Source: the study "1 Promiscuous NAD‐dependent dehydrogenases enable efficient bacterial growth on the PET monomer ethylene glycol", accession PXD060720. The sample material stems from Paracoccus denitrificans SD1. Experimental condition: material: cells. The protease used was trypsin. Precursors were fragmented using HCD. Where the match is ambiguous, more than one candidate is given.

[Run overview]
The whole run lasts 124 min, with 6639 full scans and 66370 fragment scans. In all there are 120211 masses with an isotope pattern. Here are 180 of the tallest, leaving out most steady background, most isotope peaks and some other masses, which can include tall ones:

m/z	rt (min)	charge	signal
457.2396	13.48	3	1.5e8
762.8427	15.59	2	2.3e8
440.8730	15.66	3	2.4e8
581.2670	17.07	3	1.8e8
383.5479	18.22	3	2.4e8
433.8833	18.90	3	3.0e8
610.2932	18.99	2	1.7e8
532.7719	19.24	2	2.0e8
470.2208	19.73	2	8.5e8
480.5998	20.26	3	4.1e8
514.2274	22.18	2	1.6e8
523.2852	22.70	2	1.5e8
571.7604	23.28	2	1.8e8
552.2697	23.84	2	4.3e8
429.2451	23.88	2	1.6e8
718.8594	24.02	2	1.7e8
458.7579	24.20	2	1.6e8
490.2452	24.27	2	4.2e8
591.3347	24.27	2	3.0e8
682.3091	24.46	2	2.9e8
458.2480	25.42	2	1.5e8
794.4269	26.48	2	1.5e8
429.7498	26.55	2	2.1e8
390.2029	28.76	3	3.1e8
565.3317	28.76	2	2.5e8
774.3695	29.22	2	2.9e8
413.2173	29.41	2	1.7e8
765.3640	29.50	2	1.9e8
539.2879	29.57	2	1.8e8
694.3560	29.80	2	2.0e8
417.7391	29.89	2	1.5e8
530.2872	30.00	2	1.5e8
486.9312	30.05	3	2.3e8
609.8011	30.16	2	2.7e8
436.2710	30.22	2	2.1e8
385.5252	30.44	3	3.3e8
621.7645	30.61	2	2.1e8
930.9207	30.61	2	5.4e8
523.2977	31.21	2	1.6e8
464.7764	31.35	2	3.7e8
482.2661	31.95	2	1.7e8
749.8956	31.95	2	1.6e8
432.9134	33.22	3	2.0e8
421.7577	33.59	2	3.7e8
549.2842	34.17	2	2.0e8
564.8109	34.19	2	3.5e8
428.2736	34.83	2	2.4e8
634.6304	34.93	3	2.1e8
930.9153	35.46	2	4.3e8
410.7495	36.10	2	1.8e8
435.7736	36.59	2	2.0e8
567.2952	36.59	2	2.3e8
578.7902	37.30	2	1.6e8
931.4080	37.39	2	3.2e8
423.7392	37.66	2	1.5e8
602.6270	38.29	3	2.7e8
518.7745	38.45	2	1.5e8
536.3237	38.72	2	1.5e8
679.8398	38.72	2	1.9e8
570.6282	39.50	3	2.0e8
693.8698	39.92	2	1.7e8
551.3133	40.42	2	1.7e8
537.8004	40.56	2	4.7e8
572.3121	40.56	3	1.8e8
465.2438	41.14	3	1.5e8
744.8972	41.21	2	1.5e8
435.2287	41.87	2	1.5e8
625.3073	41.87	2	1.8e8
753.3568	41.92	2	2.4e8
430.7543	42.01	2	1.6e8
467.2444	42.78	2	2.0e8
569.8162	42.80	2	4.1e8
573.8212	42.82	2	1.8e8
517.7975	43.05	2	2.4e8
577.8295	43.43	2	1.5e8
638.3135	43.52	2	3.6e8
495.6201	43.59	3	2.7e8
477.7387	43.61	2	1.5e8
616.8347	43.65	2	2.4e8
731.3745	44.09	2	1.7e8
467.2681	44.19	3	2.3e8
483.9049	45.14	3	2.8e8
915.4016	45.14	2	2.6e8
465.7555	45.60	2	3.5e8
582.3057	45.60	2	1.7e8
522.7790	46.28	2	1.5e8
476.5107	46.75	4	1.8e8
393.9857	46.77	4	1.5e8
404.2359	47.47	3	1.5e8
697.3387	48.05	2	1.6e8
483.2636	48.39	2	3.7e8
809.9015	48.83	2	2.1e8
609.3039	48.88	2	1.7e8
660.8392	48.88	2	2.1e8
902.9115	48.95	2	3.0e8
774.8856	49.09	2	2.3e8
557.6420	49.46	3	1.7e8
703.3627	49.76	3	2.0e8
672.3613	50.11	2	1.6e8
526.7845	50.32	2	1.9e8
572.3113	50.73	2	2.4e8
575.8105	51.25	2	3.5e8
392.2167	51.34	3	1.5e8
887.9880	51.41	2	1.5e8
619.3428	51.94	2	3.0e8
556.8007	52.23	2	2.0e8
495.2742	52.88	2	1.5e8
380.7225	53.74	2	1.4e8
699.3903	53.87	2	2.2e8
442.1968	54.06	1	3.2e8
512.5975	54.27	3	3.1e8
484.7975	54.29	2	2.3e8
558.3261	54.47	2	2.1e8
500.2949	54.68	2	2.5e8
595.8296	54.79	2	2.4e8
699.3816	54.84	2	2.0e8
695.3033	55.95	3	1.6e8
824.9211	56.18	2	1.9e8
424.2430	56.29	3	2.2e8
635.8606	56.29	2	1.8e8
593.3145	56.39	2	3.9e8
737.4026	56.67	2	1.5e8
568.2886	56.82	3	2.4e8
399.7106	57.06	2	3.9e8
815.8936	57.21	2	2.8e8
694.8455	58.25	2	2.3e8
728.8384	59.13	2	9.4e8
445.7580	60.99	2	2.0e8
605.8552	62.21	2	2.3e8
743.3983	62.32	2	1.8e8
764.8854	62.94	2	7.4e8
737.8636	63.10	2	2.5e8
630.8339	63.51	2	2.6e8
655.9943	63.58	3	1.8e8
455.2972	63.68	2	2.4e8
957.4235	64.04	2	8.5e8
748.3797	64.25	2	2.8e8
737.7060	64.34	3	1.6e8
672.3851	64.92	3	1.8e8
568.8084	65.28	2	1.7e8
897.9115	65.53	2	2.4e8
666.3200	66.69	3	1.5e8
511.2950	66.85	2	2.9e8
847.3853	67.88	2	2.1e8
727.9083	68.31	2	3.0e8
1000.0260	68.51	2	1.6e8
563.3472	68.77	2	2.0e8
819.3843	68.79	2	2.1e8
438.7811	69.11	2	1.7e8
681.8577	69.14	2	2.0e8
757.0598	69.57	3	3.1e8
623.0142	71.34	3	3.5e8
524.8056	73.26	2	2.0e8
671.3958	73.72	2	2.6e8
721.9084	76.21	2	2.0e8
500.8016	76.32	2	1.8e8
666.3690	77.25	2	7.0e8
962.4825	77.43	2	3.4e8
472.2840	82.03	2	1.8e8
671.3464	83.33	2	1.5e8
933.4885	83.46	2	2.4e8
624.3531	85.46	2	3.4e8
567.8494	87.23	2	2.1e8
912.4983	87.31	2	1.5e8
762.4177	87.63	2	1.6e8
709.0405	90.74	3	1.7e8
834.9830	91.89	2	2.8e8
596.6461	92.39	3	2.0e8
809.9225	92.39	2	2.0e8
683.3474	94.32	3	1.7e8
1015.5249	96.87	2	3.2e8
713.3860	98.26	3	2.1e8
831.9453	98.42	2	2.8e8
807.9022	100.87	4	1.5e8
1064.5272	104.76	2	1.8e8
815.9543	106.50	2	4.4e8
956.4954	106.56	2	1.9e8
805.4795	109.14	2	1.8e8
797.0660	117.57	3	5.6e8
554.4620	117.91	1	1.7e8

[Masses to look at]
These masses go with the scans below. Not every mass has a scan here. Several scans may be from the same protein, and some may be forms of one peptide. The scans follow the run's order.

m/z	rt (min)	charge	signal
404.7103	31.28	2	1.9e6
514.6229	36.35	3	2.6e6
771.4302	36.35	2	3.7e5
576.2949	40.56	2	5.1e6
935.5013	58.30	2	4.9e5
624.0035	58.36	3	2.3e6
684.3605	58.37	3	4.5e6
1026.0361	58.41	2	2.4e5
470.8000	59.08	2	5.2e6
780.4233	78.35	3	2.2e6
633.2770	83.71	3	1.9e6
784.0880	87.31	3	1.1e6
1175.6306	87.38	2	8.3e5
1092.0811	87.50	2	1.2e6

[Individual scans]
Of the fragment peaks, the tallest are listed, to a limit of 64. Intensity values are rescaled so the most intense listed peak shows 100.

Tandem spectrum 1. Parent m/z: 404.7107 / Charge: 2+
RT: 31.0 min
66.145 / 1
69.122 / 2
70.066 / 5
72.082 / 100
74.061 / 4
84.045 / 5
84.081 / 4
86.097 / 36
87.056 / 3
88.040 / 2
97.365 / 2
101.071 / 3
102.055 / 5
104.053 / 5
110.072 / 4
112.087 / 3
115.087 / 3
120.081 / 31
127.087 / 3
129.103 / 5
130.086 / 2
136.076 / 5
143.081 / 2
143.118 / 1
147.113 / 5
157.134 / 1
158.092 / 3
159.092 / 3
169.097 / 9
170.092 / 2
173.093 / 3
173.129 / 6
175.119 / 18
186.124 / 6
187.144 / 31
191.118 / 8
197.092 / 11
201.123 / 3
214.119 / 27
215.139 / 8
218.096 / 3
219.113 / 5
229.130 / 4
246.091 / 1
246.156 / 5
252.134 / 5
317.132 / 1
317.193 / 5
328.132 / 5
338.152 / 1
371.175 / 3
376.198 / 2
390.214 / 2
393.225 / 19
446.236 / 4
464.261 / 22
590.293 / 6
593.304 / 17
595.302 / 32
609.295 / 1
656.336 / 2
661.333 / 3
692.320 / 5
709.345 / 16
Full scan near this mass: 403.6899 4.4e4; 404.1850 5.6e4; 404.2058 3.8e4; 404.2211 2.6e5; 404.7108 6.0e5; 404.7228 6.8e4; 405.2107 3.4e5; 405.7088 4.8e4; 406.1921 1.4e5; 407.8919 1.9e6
Fragment annotation: y1 (175.119), y2 (246.156), y3 (393.225), y4 (464.261), y5 (595.302), y6 (709.345), b2 (214.119), y1-NH3 (158.092), y2-NH3 (229.130), y3-NH3 (376.198), y6-NH3 (692.320), b2-NH3 (197.092), b3-NH3 (328.132), a2 (186.124), internal-AF-CO (191.118), internal-NM-CO (218.096), internal-AF (219.113), internal-NM (246.091), V immonium (72.082), N immonium (87.056), M immonium (104.053), R-NH3 immonium (112.087), F immonium (120.081)
Putative peptide: VNMAFAR
Confidence in the match: very strong, 99%
Runners-up: none in contention

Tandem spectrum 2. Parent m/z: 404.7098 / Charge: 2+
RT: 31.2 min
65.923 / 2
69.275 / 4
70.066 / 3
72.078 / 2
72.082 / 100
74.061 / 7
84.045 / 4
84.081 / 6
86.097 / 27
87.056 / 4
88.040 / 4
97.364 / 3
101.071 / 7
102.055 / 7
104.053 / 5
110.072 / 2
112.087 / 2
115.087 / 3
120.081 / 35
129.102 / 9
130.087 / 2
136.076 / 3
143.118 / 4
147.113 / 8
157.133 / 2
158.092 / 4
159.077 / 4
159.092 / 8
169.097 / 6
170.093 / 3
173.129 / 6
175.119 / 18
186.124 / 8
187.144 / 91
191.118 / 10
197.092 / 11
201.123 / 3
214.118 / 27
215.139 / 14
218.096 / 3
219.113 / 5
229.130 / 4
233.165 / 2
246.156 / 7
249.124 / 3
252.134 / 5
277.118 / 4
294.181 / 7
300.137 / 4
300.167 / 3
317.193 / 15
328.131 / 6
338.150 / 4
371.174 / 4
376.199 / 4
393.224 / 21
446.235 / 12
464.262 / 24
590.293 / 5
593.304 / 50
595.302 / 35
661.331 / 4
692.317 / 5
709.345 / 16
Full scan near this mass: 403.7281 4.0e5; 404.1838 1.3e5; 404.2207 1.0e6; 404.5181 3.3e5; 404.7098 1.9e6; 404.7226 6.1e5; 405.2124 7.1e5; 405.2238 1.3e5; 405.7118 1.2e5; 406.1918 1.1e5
Same precursor as scan 1 and at about the same time. Recurring here: that scan's b2, y1, y2, y3, y4, y5 and y6.
Fragment annotation: y1 (175.119), y2 (246.156), y3 (393.224), y4 (464.262), y5 (595.302), y6 (709.345), b2 (214.118), y1-NH3 (158.092), y2-NH3 (229.130), y3-NH3 (376.199), y6-NH3 (692.317), b2-NH3 (197.092), b3-NH3 (328.131), a2 (186.124), internal-AF-CO (191.118), internal-AF (219.113), V immonium (72.082), N immonium (87.056), M immonium (104.053), R-NH3 immonium (112.087), F immonium (120.081)
Putative peptide: VNMAFAR
Confidence in the match: very strong, 99%
Runners-up: none in contention

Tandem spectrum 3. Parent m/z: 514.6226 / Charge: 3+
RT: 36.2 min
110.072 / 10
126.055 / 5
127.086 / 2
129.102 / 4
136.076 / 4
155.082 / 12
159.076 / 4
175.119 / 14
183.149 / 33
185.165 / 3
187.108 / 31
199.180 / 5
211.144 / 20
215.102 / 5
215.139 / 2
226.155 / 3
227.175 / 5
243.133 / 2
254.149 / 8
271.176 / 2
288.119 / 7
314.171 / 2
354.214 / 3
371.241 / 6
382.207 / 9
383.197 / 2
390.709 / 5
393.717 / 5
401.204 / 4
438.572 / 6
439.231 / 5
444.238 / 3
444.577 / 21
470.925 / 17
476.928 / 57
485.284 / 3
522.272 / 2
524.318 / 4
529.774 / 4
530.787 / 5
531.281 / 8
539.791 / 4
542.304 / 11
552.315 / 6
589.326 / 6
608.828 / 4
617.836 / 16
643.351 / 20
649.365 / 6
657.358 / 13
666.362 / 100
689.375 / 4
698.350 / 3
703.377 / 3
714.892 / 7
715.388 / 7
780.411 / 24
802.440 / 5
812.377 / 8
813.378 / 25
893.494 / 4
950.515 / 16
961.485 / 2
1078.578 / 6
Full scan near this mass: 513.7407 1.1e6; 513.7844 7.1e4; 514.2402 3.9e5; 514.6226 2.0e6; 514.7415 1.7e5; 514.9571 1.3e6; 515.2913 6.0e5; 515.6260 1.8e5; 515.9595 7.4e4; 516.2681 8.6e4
Fragment annotation: y1 (175.119), y3 (371.241), y4 (485.284), y5 (542.304), y6 (643.351), y7 (780.411), y7^2 (390.709), y8 (893.494), y9 (950.515), y10 (1078.578), y10^2 (539.791), y11^2 (589.326), y12^2 (617.836), y13^2 (666.362), y13^3 (444.577), y14^2 (714.892), y14^3 (476.928), b2 (211.144), b7 (649.365), y3-NH3 (354.214), y10-H2O^2 (530.787), y10-NH3^2 (531.281), y12-H2O^2 (608.828), y13-H2O^2 (657.358), a2 (183.149), internal-PG-CO (127.086), internal-PG (155.082), internal-TG (159.076), internal-PGV (254.149), internal-PGVQ (382.207), internal-PGVQG (439.231), internal-PGVQGI (552.315), H immonium (110.072), y14^2 isotope (715.388)
Putative peptide: LPPGVQGIHTGNPVR
Confidence in the match: very strong, 99%
Runners-up: none in contention

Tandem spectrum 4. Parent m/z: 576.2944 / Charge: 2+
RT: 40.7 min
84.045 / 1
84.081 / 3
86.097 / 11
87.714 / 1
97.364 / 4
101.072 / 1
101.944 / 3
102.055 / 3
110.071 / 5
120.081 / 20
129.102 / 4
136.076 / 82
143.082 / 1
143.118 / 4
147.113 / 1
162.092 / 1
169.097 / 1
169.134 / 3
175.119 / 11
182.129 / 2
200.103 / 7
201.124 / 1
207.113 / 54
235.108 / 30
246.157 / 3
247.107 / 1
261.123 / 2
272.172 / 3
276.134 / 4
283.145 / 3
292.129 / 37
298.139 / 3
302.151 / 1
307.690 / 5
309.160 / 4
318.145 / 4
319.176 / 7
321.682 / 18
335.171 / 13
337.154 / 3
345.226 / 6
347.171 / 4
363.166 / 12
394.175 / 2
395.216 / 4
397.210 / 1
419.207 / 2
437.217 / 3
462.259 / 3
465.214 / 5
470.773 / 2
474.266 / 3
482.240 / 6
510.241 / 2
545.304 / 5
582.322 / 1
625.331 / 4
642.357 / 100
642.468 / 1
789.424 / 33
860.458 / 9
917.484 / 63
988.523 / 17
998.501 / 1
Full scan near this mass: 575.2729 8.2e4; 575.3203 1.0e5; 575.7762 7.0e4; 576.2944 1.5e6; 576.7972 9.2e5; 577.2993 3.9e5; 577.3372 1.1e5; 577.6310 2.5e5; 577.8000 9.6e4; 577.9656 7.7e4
Fragment annotation: y1 (175.119), y2 (246.157), y3 (345.226), y4 (474.266), y5 (545.304), y6 (642.357), y6^2 (321.682), y7 (789.424), y7^2 (395.216), y8 (860.458), y9 (917.484), y10 (988.523), b2 (235.108), b3 (292.129), b4 (363.166), y6-NH3 (625.331), a2 (207.113), a4 (335.171), internal-PA (169.097), internal-AGA (200.103), internal-GAF (276.134), internal-PAE (298.139), internal-AGAF (347.171), internal-PAEV (397.210), E-H2O immonium (84.045), E immonium (102.055), F immonium (120.081), Y immonium (136.076)
Putative peptide: YAGAFPAEVAR
Confidence in the match: very strong, 99%
Runners-up: none in contention

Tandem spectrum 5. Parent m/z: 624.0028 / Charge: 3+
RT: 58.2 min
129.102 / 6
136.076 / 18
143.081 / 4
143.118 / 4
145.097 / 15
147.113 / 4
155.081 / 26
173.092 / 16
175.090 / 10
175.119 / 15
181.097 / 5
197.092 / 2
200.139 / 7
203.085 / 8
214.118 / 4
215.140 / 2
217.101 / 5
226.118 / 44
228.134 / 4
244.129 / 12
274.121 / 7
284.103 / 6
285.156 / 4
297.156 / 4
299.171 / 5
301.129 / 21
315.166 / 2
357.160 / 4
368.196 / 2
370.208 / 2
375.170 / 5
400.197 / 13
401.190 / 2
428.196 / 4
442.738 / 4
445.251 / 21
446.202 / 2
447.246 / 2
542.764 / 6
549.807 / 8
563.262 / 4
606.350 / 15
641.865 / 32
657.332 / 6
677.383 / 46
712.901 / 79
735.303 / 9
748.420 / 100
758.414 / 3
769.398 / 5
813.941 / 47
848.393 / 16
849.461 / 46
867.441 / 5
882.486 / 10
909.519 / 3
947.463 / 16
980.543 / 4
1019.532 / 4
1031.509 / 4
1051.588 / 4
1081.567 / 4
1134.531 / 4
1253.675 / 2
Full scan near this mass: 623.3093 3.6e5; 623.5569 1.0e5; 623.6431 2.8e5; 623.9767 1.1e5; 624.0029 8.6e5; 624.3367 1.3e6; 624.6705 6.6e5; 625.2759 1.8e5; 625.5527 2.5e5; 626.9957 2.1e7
Fragment annotation: y1 (175.119), y4 (445.251), y6 (657.332), y8^2 (442.738), y10^2 (549.807), y11^2 (606.350), y12^2 (641.865), y13^2 (677.383), y14^2 (712.901), y15^2 (748.420), y16^2 (813.941), y17^2 (849.461), b2 (173.092), b3 (244.129), b4 (375.170), b5 (446.202), y8-NH3 (867.441), y10-NH3 (1081.567), b2-H2O (155.081), b3-H2O (226.118), b4-H2O (357.160), b5-H2O (428.196), a2 (145.097), internal-AA (143.081), internal-AM-CO (175.090), internal-AM (203.085), internal-AAA (214.118), internal-LT (215.140), internal-AMA (274.121), internal-AAAA (285.156)
Putative peptide: ATAMAAAALTLARPDAAQR
Confidence in the match: very strong, 99%
Runners-up: none in contention

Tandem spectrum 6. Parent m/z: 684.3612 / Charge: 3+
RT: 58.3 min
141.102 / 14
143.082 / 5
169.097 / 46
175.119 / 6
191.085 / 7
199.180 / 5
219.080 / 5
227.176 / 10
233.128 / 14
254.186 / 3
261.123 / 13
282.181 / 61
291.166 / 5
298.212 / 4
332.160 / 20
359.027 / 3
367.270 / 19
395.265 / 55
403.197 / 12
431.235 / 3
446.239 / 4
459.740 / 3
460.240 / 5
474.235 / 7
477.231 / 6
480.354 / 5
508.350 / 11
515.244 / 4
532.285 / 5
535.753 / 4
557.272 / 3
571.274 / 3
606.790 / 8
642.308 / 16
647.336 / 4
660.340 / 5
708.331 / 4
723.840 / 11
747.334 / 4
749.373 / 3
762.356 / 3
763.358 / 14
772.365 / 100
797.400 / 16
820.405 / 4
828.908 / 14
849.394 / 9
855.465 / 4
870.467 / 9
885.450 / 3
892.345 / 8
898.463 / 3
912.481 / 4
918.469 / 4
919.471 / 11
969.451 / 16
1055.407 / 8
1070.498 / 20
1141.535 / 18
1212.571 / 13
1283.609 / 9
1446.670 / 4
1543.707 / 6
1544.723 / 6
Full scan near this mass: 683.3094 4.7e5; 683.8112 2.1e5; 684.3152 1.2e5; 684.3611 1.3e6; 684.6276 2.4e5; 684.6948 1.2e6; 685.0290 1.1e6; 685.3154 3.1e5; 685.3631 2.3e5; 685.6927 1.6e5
Fragment annotation: y1 (175.119), y4 (431.235), y5 (532.285), y6 (660.340), y7 (797.400), y9 (969.451), y10 (1070.498), y10^2 (535.753), y11 (1141.535), y11^2 (571.274), y12 (1212.571), y12^2 (606.790), y13 (1283.609), y13^2 (642.308), y14 (1446.670), y14^2 (723.840), y15^2 (772.365), y16^2 (828.908), y17^2 (885.450), b2 (169.097), b3 (282.181), b4 (395.265), b5 (508.350), y15-H2O^2 (763.358), a2 (141.102), a3 (254.186), a4 (367.270), a5 (480.354), internal-AA (143.082), internal-IL-CO (199.180), internal-IL (227.176), internal-PY-CO (233.128), internal-PY (261.123), internal-AIL (298.212), internal-PYA (332.160), internal-PYAA (403.197), internal-PYAAA (474.235)
Putative peptide: PAILIPYAAATGDHQTANAR
Confidence in the match: very strong, 99%
Runners-up: none in contention

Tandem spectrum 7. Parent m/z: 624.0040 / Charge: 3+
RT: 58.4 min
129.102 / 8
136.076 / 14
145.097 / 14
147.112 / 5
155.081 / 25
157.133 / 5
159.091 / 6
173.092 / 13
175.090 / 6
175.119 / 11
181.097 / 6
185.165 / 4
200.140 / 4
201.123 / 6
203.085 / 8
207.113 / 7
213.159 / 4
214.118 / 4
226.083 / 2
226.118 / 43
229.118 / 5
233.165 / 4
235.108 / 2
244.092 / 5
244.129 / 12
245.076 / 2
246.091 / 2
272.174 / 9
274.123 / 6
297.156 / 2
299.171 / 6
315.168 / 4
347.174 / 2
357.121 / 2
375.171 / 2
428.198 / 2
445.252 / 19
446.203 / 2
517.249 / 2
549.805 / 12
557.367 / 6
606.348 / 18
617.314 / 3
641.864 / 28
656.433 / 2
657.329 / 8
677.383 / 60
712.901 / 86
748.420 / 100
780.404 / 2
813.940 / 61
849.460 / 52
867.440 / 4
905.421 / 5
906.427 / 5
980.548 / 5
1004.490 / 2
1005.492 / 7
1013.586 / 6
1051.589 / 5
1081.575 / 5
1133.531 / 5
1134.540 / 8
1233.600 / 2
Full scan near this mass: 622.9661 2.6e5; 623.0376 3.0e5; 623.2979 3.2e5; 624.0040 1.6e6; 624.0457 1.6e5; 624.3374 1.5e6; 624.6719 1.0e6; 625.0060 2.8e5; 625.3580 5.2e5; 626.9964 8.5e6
Same precursor as scan 5 and at about the same time. Recurring here: that scan's y10^2, y11^2, y12^2, y13^2, y14^2, y15^2, y16^2 and y17^2.
Fragment annotation: y1 (175.119), y4 (445.252), y6 (657.329), y10^2 (549.805), y11^2 (606.348), y12^2 (641.864), y13^2 (677.383), y14^2 (712.901), y15^2 (748.420), y16^2 (813.940), y17^2 (849.460), b2 (173.092), b3 (244.129), b4 (375.171), b5 (446.203), b6 (517.249), y8-NH3 (867.440), y10-NH3 (1081.575), b2-H2O (155.081), b3-H2O (226.118), b5-H2O (428.198), a2 (145.097), a4 (347.174), internal-AM-CO (175.090), internal-AM (203.085), internal-AAA (214.118), internal-AMA (274.123)
Putative peptide: ATAMAAAALTLARPDAAQR
Confidence in the match: very strong, 99%
Runners-up: none in contention

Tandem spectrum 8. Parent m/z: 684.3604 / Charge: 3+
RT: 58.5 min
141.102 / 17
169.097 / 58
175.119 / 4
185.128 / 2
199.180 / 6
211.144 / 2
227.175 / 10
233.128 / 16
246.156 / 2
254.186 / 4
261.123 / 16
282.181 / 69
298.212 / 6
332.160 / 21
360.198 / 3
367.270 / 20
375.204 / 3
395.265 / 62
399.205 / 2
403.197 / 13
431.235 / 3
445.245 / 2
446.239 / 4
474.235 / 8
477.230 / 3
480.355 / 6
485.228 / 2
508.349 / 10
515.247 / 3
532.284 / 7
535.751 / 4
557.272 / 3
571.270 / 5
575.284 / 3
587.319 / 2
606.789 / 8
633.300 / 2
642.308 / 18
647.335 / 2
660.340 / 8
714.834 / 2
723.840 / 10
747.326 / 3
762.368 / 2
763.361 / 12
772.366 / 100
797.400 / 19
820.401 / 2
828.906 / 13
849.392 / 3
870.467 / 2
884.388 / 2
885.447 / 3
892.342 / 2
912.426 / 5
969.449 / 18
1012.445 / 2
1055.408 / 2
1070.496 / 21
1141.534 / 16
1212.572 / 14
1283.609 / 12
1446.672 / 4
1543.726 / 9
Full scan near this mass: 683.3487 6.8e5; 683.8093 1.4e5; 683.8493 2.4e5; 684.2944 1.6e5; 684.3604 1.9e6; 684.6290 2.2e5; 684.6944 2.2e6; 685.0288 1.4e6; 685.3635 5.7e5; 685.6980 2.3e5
The same precursor as scan 6 and at about the same time. Recurring here: scan 6's y12^2, y13, y13^2, y14, y14^2, y15^2, y16^2 and y17^2.
Fragment annotation: y1 (175.119), y2 (246.156), y3 (360.198), y4 (431.235), y5 (532.284), y6 (660.340), y7 (797.400), y7^2 (399.205), y8 (912.426), y9 (969.449), y9^2 (485.228), y10 (1070.496), y10^2 (535.751), y11 (1141.534), y11^2 (571.270), y12 (1212.572), y12^2 (606.789), y13 (1283.609), y13^2 (642.308), y14 (1446.672), y14^2 (723.840), y15 (1543.726), y15^2 (772.366), y16^2 (828.906), y17^2 (885.447), b2 (169.097), b3 (282.181), b4 (395.265), b5 (508.349), y13-H2O^2 (633.300), y14-H2O^2 (714.834), y15-H2O^2 (763.361), y16-NH3^2 (820.401), a2 (141.102), a3 (254.186), a4 (367.270), a5 (480.355), internal-AI (185.128), internal-IL-CO (199.180), internal-IP (211.144), internal-IL (227.175), internal-PY-CO (233.128), internal-PY (261.123), internal-AIL (298.212), internal-PYA (332.160), internal-PYAA (403.197), internal-IPYA (445.245), internal-PYAAA (474.235), internal-PYAAAT (575.284)
Putative peptide: PAILIPYAAATGDHQTANAR
Confidence in the match: very strong, 99%
Runners-up: none in contention

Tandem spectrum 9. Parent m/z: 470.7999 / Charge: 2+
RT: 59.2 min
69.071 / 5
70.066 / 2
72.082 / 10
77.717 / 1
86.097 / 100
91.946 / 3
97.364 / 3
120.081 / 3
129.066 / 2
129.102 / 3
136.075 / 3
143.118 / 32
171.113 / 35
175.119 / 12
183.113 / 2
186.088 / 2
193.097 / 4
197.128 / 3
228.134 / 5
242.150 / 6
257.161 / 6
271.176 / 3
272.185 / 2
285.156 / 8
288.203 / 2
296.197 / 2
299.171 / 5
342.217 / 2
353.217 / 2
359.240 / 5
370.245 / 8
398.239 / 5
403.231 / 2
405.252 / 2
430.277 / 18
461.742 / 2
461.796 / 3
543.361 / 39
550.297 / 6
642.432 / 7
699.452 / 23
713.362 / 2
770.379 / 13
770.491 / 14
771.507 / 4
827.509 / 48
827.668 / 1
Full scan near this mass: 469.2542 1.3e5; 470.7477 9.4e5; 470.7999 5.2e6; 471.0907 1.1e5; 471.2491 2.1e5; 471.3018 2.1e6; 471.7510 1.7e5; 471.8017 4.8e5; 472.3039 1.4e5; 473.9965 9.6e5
Fragment annotation: y1 (175.119), y2 (288.203), y3 (359.240), y4 (430.277), y5 (543.361), y5^2 (272.185), y6 (642.432), y7 (699.452), y8 (770.491), y9 (827.509), b2 (171.113), b3 (242.150), b4 (299.171), b5 (398.239), y2-NH3 (271.176), y3-NH3 (342.217), a2 (143.118), a5 (370.245), precursor-H2O^2 (461.796), internal-GA (129.066), internal-GAG (186.088), internal-AGV (228.134), internal-GAGV (285.156), V immonium (72.082), L/I immonium (86.097)
Putative peptide: IGAGVLAAIR
Confidence in the match: very strong, 99%
Runners-up: none in contention

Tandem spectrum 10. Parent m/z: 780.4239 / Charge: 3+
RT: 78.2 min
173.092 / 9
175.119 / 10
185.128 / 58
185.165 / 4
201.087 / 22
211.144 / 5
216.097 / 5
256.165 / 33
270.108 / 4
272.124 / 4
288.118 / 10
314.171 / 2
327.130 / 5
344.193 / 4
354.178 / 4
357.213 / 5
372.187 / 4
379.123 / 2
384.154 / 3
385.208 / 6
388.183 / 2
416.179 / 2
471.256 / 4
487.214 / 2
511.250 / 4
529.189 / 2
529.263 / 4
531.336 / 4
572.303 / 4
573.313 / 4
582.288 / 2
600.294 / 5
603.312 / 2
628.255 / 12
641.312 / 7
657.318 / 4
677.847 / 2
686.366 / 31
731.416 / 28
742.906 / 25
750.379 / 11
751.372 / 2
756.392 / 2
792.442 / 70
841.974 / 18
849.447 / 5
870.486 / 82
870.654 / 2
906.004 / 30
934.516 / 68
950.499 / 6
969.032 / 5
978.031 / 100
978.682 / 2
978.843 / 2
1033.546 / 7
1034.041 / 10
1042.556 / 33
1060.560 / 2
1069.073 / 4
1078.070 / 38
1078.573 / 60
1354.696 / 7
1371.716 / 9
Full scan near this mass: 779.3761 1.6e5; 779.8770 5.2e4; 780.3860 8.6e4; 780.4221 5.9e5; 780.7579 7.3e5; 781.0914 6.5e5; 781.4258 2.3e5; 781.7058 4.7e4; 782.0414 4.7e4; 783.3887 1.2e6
Fragment annotation: y1 (175.119), y4 (531.336), y6 (731.416), y10^2 (573.313), y12 (1371.716), y12^2 (686.366), y13^2 (742.906), y14^2 (792.442), y15^2 (841.974), y16^2 (870.486), y17^2 (906.004), y18^2 (934.516), y19^2 (978.031), y20^2 (1042.556), y21^2 (1078.070), b2 (185.128), b3 (256.165), b4 (385.208), b6 (529.263), b7 (600.294), b8 (657.318), b9 (756.392), y12-NH3 (1354.696), y12-NH3^2 (677.847), y19-H2O^2 (969.032), y20-H2O^2 (1033.546), y20-NH3^2 (1034.041), y21-H2O^2 (1069.073), b6-H2O (511.250), b7-H2O (582.288), a4 (357.213), a7 (572.303), internal-AE-CO (173.092), internal-AE (201.087), internal-LP (211.144), internal-SGA (216.097), internal-AES-H2O (270.108), internal-AES (288.118), internal-LAE (314.171), internal-PESVLD (641.312), y21^2 isotope (1078.573)
Putative peptide: ALAESGAGVVLPESVLDAESLRR
Confidence in the match: very strong, 99%
Runners-up: none in contention

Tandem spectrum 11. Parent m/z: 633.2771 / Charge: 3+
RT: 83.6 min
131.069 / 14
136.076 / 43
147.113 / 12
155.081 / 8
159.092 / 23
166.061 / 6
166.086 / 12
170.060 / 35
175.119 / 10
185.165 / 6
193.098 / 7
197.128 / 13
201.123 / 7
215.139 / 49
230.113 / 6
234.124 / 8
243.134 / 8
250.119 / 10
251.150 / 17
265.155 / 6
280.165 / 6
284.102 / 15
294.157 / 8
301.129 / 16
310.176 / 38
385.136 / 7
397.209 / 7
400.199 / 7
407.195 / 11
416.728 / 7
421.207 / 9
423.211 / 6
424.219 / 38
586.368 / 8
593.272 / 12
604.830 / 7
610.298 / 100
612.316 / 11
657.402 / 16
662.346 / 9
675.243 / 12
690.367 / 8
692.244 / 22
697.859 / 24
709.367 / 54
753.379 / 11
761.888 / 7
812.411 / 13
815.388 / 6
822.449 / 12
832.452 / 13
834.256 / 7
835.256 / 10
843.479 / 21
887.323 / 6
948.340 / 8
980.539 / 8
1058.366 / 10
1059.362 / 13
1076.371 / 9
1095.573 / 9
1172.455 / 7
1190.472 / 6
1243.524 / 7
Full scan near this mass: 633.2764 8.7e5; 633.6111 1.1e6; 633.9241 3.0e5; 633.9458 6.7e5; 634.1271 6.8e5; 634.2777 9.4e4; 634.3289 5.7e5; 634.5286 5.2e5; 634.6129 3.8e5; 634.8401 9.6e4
Fragment annotation: none
Putative peptide: no confident match
Seems to contain ions of: IHGSSGTTGKPTVVGYTQADIDHWANLIAR, 5+, precursor 633.93. Ions: y1 (175.119), b2 (251.150), y5 (586.368), y6 (657.402), y7 (843.479), y8 (980.539), y9 (1095.573)

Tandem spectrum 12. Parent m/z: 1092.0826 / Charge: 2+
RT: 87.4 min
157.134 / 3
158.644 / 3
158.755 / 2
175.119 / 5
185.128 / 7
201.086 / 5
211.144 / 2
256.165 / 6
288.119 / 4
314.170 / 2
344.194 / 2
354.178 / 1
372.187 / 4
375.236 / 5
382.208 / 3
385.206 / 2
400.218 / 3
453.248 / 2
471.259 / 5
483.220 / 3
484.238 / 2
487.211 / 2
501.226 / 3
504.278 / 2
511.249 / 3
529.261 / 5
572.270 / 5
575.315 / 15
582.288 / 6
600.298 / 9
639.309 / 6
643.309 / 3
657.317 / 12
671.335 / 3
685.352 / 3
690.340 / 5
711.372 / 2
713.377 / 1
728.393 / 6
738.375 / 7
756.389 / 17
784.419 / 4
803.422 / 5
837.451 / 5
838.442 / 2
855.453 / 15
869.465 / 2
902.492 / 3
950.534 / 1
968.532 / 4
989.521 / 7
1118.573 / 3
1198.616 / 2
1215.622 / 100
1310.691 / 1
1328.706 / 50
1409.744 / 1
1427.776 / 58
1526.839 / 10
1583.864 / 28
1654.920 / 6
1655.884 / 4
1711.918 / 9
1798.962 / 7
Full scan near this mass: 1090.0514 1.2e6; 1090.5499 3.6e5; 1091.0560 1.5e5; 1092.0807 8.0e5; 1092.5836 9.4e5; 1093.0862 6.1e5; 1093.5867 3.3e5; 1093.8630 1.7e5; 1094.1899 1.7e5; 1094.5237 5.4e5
Compared with scan 10, the neutral mass is about 156.10 Da lighter. The peaks in common include scan 10's b2, b3, b4, b6, b7, b8, b9 and y1. Moved by the same mass: scan 10's y4 to 375.236 (y3 here), y6 to 575.315 (y5 here), y12 to 1215.622 (y11 here).
Fragment annotation: y1 (175.119), y3 (375.236), y4 (504.278), y5 (575.315), y6 (690.340), y7 (803.422), y8 (902.492), y9 (989.521), y10 (1118.573), y11 (1215.622), y12 (1328.706), y13 (1427.776), y14 (1526.839), y15 (1583.864), y16 (1654.920), y17 (1711.918), y18 (1798.962), b2 (185.128), b3 (256.165), b4 (385.206), b6 (529.261), b7 (600.298), b8 (657.317), b9 (756.389), b10 (855.453), b11 (968.532), y12-H2O (1310.691), b6-H2O (511.249), b7-H2O (582.288), b8-H2O (639.309), b9-H2O (738.375), b10-H2O (837.451), b11-H2O (950.534), a2 (157.134), a9 (728.393), internal-AE (201.086), internal-LP (211.144), internal-AES (288.119), internal-LAE (314.170)
Putative peptide: ALAESGAGVVLPESVLDAESLR
Confidence in the match: very strong, 99%
Runners-up: none in contention

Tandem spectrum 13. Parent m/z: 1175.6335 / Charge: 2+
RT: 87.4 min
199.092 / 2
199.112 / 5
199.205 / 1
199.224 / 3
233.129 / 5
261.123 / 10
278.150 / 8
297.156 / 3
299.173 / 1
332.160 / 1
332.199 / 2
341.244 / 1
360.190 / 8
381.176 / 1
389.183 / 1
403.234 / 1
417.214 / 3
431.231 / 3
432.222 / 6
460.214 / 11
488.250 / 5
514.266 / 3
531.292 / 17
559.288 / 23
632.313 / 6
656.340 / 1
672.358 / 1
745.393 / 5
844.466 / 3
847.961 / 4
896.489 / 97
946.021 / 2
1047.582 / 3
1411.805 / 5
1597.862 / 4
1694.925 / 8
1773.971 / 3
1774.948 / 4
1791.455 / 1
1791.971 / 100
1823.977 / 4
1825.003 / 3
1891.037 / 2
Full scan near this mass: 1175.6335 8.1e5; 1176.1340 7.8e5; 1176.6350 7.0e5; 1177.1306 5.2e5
Fragment annotation: y4 (431.231), y7 (632.313), y8 (745.393), y9 (844.466), y15 (1411.805), y17 (1597.862), y18 (1694.925), y18^2 (847.961), y19 (1791.971), y19^2 (896.489), y20 (1891.037), y20^2 (946.021), b4 (297.156), b5 (460.214), b6 (559.288), b7 (656.340), y19-H2O (1773.971), y19-NH3 (1774.948), a5 (432.222), a6 (531.292), internal-PY-CO (233.129), internal-PY (261.123), internal-APY (332.160), internal-PYV (360.190), internal-PPGE (381.176), internal-GAPY (389.183)
Putative peptide: AGAPYVPPGEGGLNLLVIGGSQGAR
Confidence in the match: strong, 90%
Runners-up: none in contention

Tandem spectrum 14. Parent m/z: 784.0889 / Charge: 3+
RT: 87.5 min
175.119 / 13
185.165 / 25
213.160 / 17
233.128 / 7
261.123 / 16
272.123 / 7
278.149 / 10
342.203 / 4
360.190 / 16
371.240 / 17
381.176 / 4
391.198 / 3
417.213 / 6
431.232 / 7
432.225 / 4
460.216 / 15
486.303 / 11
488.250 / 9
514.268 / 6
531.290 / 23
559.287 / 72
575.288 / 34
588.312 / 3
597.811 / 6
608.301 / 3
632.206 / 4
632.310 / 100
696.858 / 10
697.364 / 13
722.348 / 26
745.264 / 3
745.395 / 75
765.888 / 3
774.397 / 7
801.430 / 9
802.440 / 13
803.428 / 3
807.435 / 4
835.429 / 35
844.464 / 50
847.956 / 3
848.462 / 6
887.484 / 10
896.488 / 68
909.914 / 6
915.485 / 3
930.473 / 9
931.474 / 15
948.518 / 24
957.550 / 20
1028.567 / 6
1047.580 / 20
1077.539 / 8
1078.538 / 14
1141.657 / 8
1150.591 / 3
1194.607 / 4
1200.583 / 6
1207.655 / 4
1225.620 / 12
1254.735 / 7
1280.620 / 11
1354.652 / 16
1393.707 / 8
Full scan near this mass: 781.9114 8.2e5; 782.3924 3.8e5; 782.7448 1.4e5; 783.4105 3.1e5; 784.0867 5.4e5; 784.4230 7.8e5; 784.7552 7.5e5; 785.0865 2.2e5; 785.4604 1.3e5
The same neutral mass as scan 13, in a different charge state and at about the same time. Shared peaks include scan 13's b5, b6, y4, y7, y8, y9, y18^2 and y19^2.
Fragment annotation: y1 (175.119), y4 (431.232), y6 (575.288), y7 (632.310), y8 (745.395), y9 (844.464), y10 (957.550), y18^2 (847.956), y19^2 (896.488), b5 (460.216), b6 (559.287), b14 (1280.620), b15 (1393.707), y19-H2O^2 (887.484), a5 (432.225), a6 (531.290), internal-LV-CO (185.165), internal-LV (213.160), internal-PY-CO (233.128), internal-PY (261.123), internal-PYV (360.190), internal-PPGE (381.176), y18^2 isotope (848.462)
Putative peptide: AGAPYVPPGEGGLNLLVIGGSQGAR
Confidence in the match: strong, 90%
Runners-up: none in contention
Further peaks fit a co-eluting peptide: KWILIDAEGVVLGR, 2+, precursor 784.96. Ions: y9 (915.485), y10 (1028.567), y11 (1141.657), y12 (1254.735)

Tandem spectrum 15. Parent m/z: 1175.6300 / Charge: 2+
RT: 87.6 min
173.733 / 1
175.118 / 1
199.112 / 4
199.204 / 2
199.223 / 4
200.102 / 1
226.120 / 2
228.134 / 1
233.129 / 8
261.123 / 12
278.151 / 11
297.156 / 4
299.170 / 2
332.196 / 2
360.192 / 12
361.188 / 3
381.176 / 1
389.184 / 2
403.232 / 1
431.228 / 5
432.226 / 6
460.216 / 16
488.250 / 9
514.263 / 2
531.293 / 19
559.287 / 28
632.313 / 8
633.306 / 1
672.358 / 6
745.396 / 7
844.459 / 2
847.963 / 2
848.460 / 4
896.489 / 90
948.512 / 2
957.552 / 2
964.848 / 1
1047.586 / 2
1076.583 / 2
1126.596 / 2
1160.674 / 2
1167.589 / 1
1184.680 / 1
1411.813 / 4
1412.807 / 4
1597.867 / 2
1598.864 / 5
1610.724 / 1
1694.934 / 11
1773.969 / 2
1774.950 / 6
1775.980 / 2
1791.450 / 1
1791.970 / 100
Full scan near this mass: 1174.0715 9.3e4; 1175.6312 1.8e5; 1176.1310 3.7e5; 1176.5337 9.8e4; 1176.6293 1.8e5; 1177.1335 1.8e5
Same neutral mass as scan 14, at another charge and at about the same time. Recurring here: scan 14's y1, y4, y7, y8, y9, y10, y18^2 and y19^2.
Fragment annotation: y1 (175.118), y4 (431.228), y7 (632.313), y8 (745.396), y9 (844.459), y10 (957.552), y12 (1184.680), y15 (1411.813), y17 (1597.867), y18 (1694.934), y18^2 (847.963), y19 (1791.970), y19^2 (896.489), b3 (200.102), b4 (297.156), b5 (460.216), b6 (559.287), b19 (1775.980), y19-H2O (1773.969), y19-NH3 (1774.950), a5 (432.226), a6 (531.293), internal-GAP (226.120), internal-LN (228.134), internal-PY-CO (233.129), internal-PY (261.123), internal-PYV (360.192), internal-PPGE (381.176), internal-GAPY (389.184), y18^2 isotope (848.460), y15 isotope (1412.807)
Putative peptide: AGAPYVPPGEGGLNLLVIGGSQGAR
Confidence in the match: very strong, 99%
Runners-up: none in contention

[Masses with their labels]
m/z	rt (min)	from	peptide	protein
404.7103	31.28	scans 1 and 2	VNMAFAR	murG
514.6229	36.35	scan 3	LPPGVQGIHTGNPVR	murG
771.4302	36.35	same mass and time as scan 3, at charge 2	LPPGVQGIHTGNPVR	murG
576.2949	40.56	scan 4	YAGAFPAEVAR	murG
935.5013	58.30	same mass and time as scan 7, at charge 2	ATAMAAAALTLARPDAAQR	murG
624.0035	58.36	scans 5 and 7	ATAMAAAALTLARPDAAQR	murG
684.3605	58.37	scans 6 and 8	PAILIPYAAATGDHQTANAR	murG
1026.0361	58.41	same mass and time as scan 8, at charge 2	PAILIPYAAATGDHQTANAR	murG
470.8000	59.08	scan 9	IGAGVLAAIR	murG
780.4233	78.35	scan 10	ALAESGAGVVLPESVLDAESLRR	murG
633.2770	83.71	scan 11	unassigned	-
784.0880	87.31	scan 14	AGAPYVPPGEGGLNLLVIGGSQGAR	murG
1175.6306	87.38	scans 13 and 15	AGAPYVPPGEGGLNLLVIGGSQGAR	murG
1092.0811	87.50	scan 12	ALAESGAGVVLPESVLDAESLR	murG

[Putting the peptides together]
- Scans 1, 2, 3, 4, 5, 6, 7, 8, 9, 10, 12, 13, 14 and 15: 9 peptides of UDP-N-acetylglucosamine--N-acetylmuramyl-(pentapeptide) pyrophosphoryl-undecaprenol N-acetylglucosamine transferase (murG, A1BAL5). These scans cover residues 46-56, 79-88, 132-138, 152-166, 173-197, 280-322 and 334-352 of its 362 residues.